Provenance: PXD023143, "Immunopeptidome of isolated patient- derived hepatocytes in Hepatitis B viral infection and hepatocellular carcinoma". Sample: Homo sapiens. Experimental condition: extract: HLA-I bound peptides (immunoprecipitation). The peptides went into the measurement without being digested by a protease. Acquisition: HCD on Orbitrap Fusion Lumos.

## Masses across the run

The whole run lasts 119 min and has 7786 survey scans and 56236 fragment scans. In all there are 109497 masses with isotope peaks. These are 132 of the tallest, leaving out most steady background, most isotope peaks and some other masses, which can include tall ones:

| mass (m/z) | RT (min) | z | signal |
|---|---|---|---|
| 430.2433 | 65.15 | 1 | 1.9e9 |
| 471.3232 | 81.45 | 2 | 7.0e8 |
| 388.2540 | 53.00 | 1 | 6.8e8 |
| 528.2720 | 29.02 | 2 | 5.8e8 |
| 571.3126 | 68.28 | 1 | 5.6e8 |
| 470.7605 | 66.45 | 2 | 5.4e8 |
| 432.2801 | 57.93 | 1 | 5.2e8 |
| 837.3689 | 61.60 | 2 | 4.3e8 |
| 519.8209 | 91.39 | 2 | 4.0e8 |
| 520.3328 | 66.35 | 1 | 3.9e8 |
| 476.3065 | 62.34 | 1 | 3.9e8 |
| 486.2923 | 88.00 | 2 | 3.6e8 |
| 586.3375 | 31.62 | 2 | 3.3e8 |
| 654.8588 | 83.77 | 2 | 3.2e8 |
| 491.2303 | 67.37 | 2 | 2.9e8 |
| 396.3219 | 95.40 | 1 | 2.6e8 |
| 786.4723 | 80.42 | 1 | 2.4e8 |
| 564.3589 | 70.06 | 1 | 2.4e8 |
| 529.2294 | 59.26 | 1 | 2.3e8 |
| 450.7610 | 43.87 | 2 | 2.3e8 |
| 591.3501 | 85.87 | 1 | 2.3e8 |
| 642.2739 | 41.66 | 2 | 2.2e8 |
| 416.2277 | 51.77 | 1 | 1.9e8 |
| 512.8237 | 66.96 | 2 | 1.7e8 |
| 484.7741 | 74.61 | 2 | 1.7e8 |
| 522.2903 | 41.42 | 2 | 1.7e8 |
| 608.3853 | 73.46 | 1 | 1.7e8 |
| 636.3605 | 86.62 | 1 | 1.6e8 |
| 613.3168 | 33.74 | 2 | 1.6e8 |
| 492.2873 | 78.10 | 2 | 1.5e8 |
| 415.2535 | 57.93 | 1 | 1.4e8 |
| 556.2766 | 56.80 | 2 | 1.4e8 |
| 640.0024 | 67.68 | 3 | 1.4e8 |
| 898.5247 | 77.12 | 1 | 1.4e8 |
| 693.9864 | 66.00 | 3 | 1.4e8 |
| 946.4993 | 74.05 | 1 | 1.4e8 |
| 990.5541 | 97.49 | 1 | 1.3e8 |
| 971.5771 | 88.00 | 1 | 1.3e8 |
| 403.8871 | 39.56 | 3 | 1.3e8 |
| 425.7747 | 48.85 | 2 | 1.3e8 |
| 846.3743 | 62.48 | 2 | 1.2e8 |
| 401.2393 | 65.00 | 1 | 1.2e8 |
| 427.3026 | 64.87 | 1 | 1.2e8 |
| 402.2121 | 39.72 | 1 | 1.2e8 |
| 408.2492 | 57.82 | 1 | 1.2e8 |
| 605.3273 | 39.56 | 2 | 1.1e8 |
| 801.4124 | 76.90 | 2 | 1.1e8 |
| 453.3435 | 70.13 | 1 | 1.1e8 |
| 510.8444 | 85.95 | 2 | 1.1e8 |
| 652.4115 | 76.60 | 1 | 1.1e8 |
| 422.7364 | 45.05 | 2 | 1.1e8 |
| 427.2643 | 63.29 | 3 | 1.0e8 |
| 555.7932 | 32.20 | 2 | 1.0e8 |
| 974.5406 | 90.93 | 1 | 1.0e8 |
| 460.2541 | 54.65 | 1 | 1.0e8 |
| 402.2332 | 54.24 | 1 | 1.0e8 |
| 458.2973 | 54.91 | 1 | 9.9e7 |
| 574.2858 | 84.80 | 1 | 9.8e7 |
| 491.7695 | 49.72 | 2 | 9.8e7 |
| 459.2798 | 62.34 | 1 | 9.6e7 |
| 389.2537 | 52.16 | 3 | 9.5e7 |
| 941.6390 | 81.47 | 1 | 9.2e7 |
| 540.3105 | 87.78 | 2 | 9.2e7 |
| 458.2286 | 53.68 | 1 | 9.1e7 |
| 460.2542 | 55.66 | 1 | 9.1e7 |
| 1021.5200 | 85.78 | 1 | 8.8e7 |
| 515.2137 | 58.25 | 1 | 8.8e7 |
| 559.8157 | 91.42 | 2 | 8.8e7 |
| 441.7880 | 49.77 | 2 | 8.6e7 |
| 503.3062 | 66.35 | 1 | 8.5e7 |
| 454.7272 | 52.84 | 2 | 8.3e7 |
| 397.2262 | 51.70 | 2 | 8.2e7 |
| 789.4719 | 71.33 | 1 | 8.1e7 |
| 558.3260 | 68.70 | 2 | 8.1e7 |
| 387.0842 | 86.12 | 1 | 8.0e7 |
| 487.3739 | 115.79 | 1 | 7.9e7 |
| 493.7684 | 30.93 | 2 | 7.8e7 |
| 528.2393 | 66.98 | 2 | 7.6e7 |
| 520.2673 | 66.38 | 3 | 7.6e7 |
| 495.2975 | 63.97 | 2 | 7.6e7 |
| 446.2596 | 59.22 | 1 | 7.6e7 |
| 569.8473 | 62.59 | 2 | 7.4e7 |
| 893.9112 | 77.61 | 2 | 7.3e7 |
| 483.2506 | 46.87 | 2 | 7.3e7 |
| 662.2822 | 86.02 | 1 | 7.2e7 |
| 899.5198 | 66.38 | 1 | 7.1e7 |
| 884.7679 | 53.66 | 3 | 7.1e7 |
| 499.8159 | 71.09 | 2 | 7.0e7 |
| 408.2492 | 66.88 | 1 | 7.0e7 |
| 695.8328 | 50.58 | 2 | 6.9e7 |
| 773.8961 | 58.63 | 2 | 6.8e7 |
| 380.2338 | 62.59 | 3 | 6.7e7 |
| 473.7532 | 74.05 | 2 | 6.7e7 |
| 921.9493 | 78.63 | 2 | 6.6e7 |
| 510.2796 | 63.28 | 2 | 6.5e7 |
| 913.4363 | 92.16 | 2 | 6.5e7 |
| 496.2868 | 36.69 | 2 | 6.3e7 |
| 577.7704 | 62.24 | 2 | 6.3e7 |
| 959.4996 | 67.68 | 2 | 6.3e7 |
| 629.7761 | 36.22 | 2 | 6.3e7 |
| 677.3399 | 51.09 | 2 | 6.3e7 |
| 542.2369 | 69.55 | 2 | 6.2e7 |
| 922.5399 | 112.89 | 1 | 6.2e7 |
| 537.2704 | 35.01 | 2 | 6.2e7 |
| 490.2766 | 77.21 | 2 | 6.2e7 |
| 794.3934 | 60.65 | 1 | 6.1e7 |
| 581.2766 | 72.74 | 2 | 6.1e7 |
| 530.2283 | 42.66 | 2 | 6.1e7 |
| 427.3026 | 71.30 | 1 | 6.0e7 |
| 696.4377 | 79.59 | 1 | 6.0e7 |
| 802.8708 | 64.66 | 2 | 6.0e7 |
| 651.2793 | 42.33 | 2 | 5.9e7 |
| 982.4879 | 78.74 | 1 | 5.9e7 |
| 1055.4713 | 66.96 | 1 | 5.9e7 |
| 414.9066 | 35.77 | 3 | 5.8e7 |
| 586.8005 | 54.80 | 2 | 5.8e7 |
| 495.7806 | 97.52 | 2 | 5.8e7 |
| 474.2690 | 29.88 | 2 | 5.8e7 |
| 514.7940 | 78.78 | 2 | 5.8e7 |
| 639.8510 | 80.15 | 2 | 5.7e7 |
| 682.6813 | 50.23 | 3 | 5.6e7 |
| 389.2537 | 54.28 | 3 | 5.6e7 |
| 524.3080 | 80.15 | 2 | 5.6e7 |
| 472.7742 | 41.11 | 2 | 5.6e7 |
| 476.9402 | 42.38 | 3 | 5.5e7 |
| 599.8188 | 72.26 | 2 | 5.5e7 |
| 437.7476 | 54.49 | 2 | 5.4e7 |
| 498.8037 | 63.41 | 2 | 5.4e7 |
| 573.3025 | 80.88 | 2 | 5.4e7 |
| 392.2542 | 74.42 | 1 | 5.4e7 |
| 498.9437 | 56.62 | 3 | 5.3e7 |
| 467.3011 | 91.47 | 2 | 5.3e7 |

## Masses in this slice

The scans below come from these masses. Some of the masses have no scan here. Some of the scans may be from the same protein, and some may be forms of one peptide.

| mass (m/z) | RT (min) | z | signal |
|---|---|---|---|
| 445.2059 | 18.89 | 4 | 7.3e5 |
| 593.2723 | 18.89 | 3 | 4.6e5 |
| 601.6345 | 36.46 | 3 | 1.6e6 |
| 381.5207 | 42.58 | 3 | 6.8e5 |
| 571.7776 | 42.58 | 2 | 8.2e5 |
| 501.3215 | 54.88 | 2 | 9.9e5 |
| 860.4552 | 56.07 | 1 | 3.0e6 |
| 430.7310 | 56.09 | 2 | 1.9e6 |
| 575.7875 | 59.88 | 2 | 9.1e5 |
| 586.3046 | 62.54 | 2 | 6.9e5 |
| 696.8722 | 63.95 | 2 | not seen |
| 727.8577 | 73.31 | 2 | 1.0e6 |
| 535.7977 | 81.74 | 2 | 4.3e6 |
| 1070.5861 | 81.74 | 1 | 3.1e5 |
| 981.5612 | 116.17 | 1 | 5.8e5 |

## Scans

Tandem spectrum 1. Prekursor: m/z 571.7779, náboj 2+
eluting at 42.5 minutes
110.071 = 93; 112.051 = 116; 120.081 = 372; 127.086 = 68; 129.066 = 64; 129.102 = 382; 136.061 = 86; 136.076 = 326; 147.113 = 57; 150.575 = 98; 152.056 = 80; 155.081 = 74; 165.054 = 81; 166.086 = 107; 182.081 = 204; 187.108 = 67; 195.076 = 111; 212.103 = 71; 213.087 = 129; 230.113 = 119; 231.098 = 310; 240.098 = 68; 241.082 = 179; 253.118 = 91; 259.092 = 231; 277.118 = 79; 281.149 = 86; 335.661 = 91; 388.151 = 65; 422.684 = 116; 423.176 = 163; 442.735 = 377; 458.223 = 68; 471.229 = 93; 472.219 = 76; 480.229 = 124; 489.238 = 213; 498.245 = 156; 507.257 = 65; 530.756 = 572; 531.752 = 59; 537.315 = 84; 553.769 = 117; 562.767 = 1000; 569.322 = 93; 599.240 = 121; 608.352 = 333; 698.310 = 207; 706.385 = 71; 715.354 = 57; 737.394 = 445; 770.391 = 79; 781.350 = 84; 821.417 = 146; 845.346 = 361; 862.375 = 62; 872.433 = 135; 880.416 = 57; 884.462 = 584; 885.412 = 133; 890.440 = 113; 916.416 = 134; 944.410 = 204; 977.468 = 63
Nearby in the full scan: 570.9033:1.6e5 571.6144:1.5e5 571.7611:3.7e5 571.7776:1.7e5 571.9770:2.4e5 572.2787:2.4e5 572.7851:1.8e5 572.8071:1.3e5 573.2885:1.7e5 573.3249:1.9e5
Peak assignments: imm. F = 120.081, y1 = 166.086, a2 = 231.098, b2-H2O = 241.082, y2 = 253.118, b2 = 259.092, int(EF) = 277.118, b3-H2O = 388.151, y7²⁺ = 442.735, b8-H2O²⁺ = 480.229, b8²⁺ = 489.238, y8²⁺ = 507.257, y4 = 537.315, prec-H2O²⁺ = 562.767, y5 = 608.352, y6 = 737.394, b7-H2O = 872.433, y7 = 884.462, b7 = 890.440, b8 = 977.468
Peptide: EEFEARKSF (prob. 99%)
Protein: Ras GTPase-activating-like protein IQGAP2 (IQGAP2, Q13576)

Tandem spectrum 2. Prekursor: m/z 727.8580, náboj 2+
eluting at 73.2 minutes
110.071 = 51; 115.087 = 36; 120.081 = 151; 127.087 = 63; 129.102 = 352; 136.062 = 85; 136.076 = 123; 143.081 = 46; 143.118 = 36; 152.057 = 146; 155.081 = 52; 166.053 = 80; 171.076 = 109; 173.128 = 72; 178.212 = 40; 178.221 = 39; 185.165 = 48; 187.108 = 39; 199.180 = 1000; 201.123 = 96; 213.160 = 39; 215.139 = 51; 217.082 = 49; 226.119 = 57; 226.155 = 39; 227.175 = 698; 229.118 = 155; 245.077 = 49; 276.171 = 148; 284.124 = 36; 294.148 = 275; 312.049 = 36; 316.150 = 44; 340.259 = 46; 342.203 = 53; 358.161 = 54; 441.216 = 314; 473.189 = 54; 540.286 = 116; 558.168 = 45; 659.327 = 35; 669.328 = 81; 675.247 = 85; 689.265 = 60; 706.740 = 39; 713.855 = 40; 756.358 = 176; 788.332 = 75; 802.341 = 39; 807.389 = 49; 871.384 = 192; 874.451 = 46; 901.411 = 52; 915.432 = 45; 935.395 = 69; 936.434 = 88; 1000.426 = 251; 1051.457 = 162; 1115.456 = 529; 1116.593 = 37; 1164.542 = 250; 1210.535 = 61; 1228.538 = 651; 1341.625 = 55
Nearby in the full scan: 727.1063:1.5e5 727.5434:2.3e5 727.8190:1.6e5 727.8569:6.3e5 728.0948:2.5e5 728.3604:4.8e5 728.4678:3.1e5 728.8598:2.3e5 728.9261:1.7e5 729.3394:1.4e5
Peak assignments: imm. F = 120.081, y1 = 166.053, a2 = 199.180, int(LD-CO) = 201.123, int(SE) = 217.082, b2 = 227.175, int(LD) = 229.118, int(DE) = 245.077, int(FK) = 276.171, y2 = 294.148, int(SEV) = 316.150, b3 = 340.259, int(LLD) = 342.203, int(LDE) = 358.161, y3 = 441.216, int(LDED) = 473.189, y4 = 540.286, y5 = 669.328, y6 = 756.358, y7-CH4SO = 807.389, y7 = 871.384, b8 = 915.432, y8-CH4SO = 936.434, y8 = 1000.426, y9-CH4SO = 1051.457, y9 = 1115.456, y10-CH4SO = 1164.542, y10-H2O = 1210.535, y10 = 1228.538, y11 = 1341.625
Peptide: LLLDEDSEVFKM[+15.9949] (prob. 99%)
Protein: PDZ and LIM domain protein 2 (PDLIM2, Q96JY6)

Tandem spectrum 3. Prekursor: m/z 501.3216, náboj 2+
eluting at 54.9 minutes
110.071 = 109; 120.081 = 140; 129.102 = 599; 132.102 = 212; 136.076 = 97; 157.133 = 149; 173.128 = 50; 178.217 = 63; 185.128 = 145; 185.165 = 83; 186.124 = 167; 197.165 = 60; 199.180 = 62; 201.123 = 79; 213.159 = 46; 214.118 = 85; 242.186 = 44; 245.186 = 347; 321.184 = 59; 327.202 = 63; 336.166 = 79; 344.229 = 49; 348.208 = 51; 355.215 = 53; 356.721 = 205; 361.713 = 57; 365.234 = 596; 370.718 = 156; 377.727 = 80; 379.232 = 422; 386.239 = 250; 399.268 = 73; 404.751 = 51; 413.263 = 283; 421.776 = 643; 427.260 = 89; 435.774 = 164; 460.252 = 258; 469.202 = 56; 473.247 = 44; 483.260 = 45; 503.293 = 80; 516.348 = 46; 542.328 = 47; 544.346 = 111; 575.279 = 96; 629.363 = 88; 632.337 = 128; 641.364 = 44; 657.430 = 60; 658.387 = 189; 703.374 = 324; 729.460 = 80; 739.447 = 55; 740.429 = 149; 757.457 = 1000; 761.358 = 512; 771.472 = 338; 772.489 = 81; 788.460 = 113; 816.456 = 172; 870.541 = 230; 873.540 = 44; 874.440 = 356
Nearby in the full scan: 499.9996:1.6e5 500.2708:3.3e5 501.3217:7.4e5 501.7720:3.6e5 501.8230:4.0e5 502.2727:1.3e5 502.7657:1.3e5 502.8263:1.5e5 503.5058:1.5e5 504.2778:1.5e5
Peak assignments: y1 = 132.102, y2 = 245.186, b6-NH3²⁺ = 321.184, b3-NH3 = 327.202, b3 = 344.229, b7-NH3²⁺ = 370.718, b7²⁺ = 379.232, b8-NH3²⁺ = 427.260, b8²⁺ = 435.774, a5 = 516.348, b5 = 544.346, b6-NH3 = 641.364, b6 = 658.387, a7 = 729.460, b7-H2O = 739.447, b7-NH3 = 740.429, b7 = 757.457, b8 = 870.541, y8 = 873.540
Peptide: KSKSINVLI (prob. 98%)
Protein: Multimerin-1 (MMRN1, Q13201)

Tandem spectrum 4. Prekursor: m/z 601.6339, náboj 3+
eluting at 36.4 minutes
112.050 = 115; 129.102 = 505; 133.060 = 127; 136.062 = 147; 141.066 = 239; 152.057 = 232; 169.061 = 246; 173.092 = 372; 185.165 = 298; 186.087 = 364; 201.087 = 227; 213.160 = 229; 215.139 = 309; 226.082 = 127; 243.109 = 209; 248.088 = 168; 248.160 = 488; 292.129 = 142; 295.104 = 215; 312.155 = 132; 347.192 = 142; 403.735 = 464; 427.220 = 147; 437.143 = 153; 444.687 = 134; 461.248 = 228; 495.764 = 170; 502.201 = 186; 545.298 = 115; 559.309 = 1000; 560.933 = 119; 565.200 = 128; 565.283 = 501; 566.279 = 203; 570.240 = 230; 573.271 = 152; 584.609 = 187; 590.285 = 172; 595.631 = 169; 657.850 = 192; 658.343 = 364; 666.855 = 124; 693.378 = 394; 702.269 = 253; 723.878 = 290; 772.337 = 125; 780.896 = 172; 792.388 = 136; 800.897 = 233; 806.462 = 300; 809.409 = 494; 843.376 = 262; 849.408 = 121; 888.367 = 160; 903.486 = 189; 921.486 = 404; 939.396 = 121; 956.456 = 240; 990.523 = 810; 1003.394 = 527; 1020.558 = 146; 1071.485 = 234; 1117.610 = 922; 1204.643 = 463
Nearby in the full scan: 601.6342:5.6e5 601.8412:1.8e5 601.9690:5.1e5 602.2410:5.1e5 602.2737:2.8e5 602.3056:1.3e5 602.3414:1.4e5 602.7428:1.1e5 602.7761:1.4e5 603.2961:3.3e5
Peak assignments: y1-H2O = 129.102, b2-NH3 = 169.061, b2 = 186.087, b3-NH3 = 226.082, b3 = 243.109, y2 = 248.160, int(PVD) = 312.155, y6²⁺ = 347.192, y7²⁺ = 403.735, y8²⁺ = 461.248, y10²⁺ = 559.309, y5 = 565.283, prec-H2O³⁺ = 595.631, y12-H2O²⁺ = 657.850, y12-NH3²⁺ = 658.343, y12²⁺ = 666.855, y6 = 693.378, y13²⁺ = 723.878, y14²⁺ = 780.896, y15-NH3²⁺ = 800.897, y7 = 806.462, y15²⁺ = 809.409, y8-H2O = 903.486, y8 = 921.486, y9 = 1020.558, y10 = 1117.610, y11 = 1204.643
Peptide: ANGNNQSPVDIKTSETK (prob. 99%)
Protein: Carbonic anhydrase 1 (CA1, P00915)

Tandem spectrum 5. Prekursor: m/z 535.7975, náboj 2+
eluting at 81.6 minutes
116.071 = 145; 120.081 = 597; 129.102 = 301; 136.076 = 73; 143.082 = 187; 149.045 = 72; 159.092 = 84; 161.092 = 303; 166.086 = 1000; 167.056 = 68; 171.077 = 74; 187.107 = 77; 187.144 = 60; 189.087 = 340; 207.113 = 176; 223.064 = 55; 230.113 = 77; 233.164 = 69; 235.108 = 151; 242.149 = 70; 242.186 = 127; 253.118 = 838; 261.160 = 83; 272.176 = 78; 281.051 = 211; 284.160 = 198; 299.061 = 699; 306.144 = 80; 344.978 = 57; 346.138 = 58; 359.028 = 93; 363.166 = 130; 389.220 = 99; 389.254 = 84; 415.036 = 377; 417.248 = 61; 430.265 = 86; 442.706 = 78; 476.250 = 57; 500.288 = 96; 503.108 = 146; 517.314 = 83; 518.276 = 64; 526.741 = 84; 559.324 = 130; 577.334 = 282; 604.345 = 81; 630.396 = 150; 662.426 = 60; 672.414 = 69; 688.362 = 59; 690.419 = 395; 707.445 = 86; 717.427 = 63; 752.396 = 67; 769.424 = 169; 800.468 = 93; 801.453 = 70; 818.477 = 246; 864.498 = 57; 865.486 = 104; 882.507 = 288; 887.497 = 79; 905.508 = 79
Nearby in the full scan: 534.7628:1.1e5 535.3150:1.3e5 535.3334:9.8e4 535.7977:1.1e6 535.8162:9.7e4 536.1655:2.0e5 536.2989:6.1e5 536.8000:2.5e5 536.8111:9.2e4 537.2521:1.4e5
Peak assignments: imm. F = 120.081, a2 = 161.092, y1 = 166.086, b2-H2O = 171.077, b2 = 189.087, int(FL-CO) = 233.164, y2-H2O = 235.108, int(LQ) = 242.149, int(LK) = 242.186, y2 = 253.118, int(FL) = 261.160, b3-H2O = 284.160, y3-H2O = 363.166, int(FLQ) = 389.220, int(LKF) = 389.254, b4 = 430.265, y4-H2O = 476.250, int(KFLQ) = 517.314, b5-H2O = 559.324, b5 = 577.334, a6 = 662.426, b6-H2O = 672.414, b6 = 690.419, y6-NH3 = 752.396, y6 = 769.424, b7-H2O = 800.468, b7-NH3 = 801.453, b7 = 818.477, y7-H2O = 864.498, y7-NH3 = 865.486, y7 = 882.507, b8-H2O = 887.497, b8 = 905.508
Peptide: STLKFLQSF (prob. 99%)
Protein: Multimerin-1 (MMRN1, Q13201)

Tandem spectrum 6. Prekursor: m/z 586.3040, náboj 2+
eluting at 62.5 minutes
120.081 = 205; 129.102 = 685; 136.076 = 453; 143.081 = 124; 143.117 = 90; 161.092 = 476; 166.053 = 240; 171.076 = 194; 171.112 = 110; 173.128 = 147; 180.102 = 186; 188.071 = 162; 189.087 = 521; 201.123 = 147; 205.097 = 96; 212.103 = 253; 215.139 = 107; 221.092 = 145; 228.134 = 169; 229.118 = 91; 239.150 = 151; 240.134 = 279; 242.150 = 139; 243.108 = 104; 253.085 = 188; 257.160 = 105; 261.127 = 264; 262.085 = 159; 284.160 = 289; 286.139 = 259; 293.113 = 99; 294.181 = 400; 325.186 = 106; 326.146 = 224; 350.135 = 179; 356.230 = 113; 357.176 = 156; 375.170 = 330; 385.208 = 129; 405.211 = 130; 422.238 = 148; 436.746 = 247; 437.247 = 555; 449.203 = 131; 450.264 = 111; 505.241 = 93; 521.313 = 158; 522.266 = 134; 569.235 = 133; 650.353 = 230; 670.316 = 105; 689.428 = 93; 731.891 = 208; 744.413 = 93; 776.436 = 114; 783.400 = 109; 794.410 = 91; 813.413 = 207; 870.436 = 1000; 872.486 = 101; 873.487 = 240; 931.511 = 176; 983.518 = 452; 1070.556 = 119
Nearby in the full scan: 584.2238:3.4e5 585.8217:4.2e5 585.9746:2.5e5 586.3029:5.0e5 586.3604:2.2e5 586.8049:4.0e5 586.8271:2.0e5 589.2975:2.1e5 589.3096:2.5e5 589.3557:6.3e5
Peak assignments: imm. F = 120.081, imm. Y = 136.076, a2 = 161.092, b2-H2O = 171.076, b2 = 189.087, b3-H2O = 284.160, y2 = 294.181, int(GYE) = 350.135, int(VQK) = 356.230, int(EVQ) = 357.176, y3-NH3 = 405.211, y3 = 422.238, int(GYEV) = 449.203, y4 = 521.313, b5 = 522.266, y5 = 650.353, y6 = 813.413, y7 = 870.436, y8 = 983.518, y9 = 1070.556
Peptide: TSLGYEVQKF (prob. 99%)
Protein: CASP8 and FADD-like apoptosis regulator (CFLAR, O15519)

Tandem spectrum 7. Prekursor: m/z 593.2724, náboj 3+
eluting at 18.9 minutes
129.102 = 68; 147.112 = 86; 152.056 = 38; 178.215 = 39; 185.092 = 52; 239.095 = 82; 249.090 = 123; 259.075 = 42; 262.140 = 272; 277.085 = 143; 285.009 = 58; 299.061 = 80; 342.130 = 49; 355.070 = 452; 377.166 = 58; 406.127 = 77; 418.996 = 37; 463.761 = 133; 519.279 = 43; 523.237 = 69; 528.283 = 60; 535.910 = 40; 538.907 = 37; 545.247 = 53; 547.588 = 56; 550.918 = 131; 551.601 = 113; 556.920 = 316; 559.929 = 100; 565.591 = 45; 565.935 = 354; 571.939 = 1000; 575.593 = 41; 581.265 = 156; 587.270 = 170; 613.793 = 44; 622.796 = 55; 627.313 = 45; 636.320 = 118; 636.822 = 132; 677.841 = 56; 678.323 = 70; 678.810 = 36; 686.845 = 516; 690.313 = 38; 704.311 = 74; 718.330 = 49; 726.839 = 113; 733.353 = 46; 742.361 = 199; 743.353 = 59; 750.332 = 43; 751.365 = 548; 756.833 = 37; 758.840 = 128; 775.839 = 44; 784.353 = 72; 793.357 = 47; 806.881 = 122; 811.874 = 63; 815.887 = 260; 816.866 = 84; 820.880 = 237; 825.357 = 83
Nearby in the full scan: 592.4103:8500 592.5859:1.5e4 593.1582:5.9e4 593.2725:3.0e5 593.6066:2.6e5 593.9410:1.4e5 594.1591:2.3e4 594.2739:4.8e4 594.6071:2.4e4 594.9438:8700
Peak assignments: y1-H2O = 129.102, y1 = 147.112, a2 = 249.090, b2-H2O = 259.075, y2 = 262.140, b2 = 277.085, b3-CH4SO = 342.130, y3 = 377.166, b3 = 406.127, y7²⁺ = 463.761, y8-H2O²⁺ = 519.279, y8²⁺ = 528.283, prec-CH4SO³⁺ = 571.939, prec-H2O³⁺ = 587.270, y10-H2O²⁺ = 627.313, y10²⁺ = 636.320, y10²⁺ 13C = 636.822, y11-H2O²⁺ = 677.841, y11²⁺ = 686.845, y12-H2O²⁺ = 742.361, y12²⁺ = 751.365, b12²⁺ = 758.840, y13-H2O²⁺ = 806.881, y13²⁺ = 815.887
Peptide: M[+15.9949]EETSEEKRHKDDK (prob. 99%)
Protein: Transmembrane protein 70, mitochondrial (TMEM70, Q9BUB7)

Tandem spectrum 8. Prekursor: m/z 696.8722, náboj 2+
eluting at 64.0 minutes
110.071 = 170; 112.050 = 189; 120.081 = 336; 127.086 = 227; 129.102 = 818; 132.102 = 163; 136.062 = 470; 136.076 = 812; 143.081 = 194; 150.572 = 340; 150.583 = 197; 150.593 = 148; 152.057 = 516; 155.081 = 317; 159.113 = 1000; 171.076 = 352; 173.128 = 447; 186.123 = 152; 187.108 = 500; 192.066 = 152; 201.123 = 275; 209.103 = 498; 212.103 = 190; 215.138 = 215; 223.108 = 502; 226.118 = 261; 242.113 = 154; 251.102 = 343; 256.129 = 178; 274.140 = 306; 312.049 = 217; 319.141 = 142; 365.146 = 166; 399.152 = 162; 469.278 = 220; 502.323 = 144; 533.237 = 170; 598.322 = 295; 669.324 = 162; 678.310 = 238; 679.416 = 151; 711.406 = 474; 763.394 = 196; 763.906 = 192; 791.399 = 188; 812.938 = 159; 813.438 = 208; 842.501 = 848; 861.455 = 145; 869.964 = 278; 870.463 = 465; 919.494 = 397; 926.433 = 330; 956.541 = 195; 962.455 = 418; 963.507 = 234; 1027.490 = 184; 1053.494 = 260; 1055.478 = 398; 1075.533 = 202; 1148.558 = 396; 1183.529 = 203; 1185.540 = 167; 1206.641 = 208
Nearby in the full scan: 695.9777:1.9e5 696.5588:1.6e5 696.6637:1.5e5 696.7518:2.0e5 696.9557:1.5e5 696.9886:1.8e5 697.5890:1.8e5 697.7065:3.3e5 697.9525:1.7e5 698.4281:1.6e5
Peak assignments: y1 = 132.102, imm. Y = 136.076, a2 = 159.113, b2 = 187.108, b3-H2O = 256.129, b3 = 274.140, int(SYN) = 365.146, int(PATAK) = 469.278, y4 = 502.323, b5-H2O = 533.237, int(PATAKE) = 598.322, y8 = 842.501, y9 = 956.541, b11 = 1148.558, y11 = 1206.641
Peptide: SVSYNPATAKEII (prob. 99%)
Protein: Carbonic anhydrase 1 (CA1, P00915)

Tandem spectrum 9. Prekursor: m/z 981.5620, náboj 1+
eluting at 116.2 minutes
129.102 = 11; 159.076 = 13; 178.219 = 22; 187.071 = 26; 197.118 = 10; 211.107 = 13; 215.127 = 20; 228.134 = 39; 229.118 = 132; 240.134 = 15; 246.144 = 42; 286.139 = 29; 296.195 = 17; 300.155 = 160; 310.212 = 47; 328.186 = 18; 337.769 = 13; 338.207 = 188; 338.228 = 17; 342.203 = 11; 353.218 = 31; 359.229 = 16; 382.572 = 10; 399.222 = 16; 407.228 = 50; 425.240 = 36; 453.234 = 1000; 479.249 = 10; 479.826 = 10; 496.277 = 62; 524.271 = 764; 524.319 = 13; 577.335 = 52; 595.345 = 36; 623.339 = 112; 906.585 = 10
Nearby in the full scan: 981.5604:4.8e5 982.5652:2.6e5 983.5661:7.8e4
Peak assignments: int(DA-CO) = 159.076, int(DA) = 187.071, y2-H2O = 228.134, int(ID) = 229.118, y2 = 246.144, int(DAV) = 286.139, int(IDA) = 300.155, a3 = 310.212, b3 = 338.207, int(LID) = 342.203, y3 = 359.229, int(IDAV) = 399.222, a4 = 425.240, b4 = 453.234, a5 = 496.277, b5 = 524.271, a6 = 595.345, b6 = 623.339
Peptide: [-17.0265]-QLIDAVLNL (prob. 99%)
Protein: Integrator complex subunit 1 (INTS1, Q8N201)

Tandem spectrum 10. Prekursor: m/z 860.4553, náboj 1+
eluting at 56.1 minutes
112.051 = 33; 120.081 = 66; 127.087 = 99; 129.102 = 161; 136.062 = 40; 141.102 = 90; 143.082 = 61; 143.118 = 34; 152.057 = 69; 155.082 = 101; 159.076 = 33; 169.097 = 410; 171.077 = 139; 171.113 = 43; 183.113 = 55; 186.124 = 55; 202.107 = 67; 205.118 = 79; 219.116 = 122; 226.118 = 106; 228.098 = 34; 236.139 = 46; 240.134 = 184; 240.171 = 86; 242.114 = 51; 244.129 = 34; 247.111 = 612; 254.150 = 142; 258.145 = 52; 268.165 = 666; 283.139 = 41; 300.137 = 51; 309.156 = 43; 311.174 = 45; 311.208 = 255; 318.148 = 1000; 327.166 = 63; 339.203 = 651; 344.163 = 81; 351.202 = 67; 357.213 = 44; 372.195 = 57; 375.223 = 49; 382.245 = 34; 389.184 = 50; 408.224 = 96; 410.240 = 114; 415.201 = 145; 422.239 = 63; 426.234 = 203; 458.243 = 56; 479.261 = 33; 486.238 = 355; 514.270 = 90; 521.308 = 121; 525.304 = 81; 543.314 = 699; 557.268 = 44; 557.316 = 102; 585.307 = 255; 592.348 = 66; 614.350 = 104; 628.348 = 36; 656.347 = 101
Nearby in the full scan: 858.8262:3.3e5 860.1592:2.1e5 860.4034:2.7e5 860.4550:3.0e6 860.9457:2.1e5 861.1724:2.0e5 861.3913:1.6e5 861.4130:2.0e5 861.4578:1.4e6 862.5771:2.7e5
Peak assignments: int(AP-CO) = 141.102, int(VA-CO) = 143.118, int(AS) = 159.076, int(AP) = 169.097, int(VA) = 171.113, b2-CH4SO = 183.113, y2 = 205.118, a2 = 219.116, int(APA) = 240.134, b2 = 247.111, b3-CH4SO = 254.150, y3-H2O = 258.145, int(VAP) = 268.165, b3 = 318.148, int(VAPA) = 339.203, b4-CH4SO = 351.202, y4-H2O = 357.213, y4 = 375.223, b4 = 415.201, b5-CH4SO = 422.239, int(PAVAS) = 426.234, a5 = 458.243, b5 = 486.238, b6-CH4SO = 521.308, y6-H2O = 525.304, y6 = 543.314, b6 = 585.307, b7-CH4SO = 592.348, y7 = 614.350, a7 = 628.348, b7 = 656.347
Peptide: M[+15.9949]VAPAVASV (prob. 98%)
Protein: Transcription factor Jun (JUN, P05412)

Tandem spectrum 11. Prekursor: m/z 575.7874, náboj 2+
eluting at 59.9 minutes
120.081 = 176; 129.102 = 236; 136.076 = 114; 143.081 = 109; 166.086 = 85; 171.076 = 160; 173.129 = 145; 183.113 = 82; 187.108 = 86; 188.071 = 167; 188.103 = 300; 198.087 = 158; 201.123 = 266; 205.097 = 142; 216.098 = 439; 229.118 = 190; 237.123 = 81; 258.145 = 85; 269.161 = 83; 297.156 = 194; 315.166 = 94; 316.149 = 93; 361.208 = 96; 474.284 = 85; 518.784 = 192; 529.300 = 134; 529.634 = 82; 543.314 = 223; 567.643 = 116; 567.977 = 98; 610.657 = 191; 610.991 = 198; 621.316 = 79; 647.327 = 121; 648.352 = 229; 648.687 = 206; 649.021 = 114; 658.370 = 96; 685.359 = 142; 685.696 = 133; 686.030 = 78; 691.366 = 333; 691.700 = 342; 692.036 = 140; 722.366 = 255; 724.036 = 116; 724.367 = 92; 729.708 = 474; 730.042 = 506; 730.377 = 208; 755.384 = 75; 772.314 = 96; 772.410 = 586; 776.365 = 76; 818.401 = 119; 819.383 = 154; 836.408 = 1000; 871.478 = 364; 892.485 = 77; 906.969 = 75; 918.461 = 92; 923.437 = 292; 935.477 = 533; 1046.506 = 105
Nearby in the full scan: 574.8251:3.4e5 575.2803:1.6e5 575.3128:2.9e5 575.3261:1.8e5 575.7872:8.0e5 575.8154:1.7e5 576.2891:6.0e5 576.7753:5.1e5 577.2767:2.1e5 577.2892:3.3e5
Peak assignments: a2 = 188.103, b2-H2O = 198.087, y1 = 205.097, b2 = 216.098, b3-H2O = 297.156, b3 = 315.166, y3 = 474.284, y4 = 621.316, y5-CH4SO = 658.370, y5 = 722.366, y6-CH4SO = 772.410, y6-H2O = 818.401, y6-NH3 = 819.383, y6 = 836.408, y7-CH4SO = 871.478, y7 = 935.477
Peptide: NTVNTM[+15.9949]RLW (prob. 99%)
Protein: Glycogen phosphorylase, liver form (PYGL, P06737) (or a close relative)

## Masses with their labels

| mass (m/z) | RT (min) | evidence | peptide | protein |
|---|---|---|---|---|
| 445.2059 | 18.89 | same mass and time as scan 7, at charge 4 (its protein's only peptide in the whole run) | M[+15.9949]EETSEEKRHKDDK | TMEM70 (rests on one peptide) |
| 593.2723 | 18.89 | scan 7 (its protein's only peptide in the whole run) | M[+15.9949]EETSEEKRHKDDK | TMEM70 (rests on one peptide) |
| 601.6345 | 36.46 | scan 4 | ANGNNQSPVDIKTSETK | CA1 |
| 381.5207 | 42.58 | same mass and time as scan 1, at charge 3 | EEFEARKSF | IQGAP2 |
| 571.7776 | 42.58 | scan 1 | EEFEARKSF | IQGAP2 |
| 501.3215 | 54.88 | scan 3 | KSKSINVLI | MMRN1 |
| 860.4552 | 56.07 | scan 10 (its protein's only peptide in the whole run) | M[+15.9949]VAPAVASV | JUN (rests on one peptide) |
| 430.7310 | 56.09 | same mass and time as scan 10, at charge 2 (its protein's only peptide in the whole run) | M[+15.9949]VAPAVASV | JUN (rests on one peptide) |
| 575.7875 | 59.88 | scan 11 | NTVNTM[+15.9949]RLW | PYGL (or a close relative) |
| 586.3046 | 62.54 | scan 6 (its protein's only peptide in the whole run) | TSLGYEVQKF | CFLAR (rests on one peptide) |
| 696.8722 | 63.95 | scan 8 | SVSYNPATAKEII | CA1 |
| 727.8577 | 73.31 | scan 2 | LLLDEDSEVFKM[+15.9949] | PDLIM2 |
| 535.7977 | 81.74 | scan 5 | STLKFLQSF | MMRN1 |
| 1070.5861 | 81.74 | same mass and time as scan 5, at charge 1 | STLKFLQSF | MMRN1 |
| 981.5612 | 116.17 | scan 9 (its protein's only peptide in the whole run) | [-17.0265]-QLIDAVLNL | INTS1 (rests on one peptide) |

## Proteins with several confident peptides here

- Scans 3 and 5: 2 peptides of Multimerin-1 (MMRN1, Q13201). These scans cover residues 137-145 and 379-387 of its 1228 residues.
- Scans 4 and 8: 2 peptides of Carbonic anhydrase 1 (CA1, P00915). These scans cover residues 24-40 and 49-61 of its 261 residues.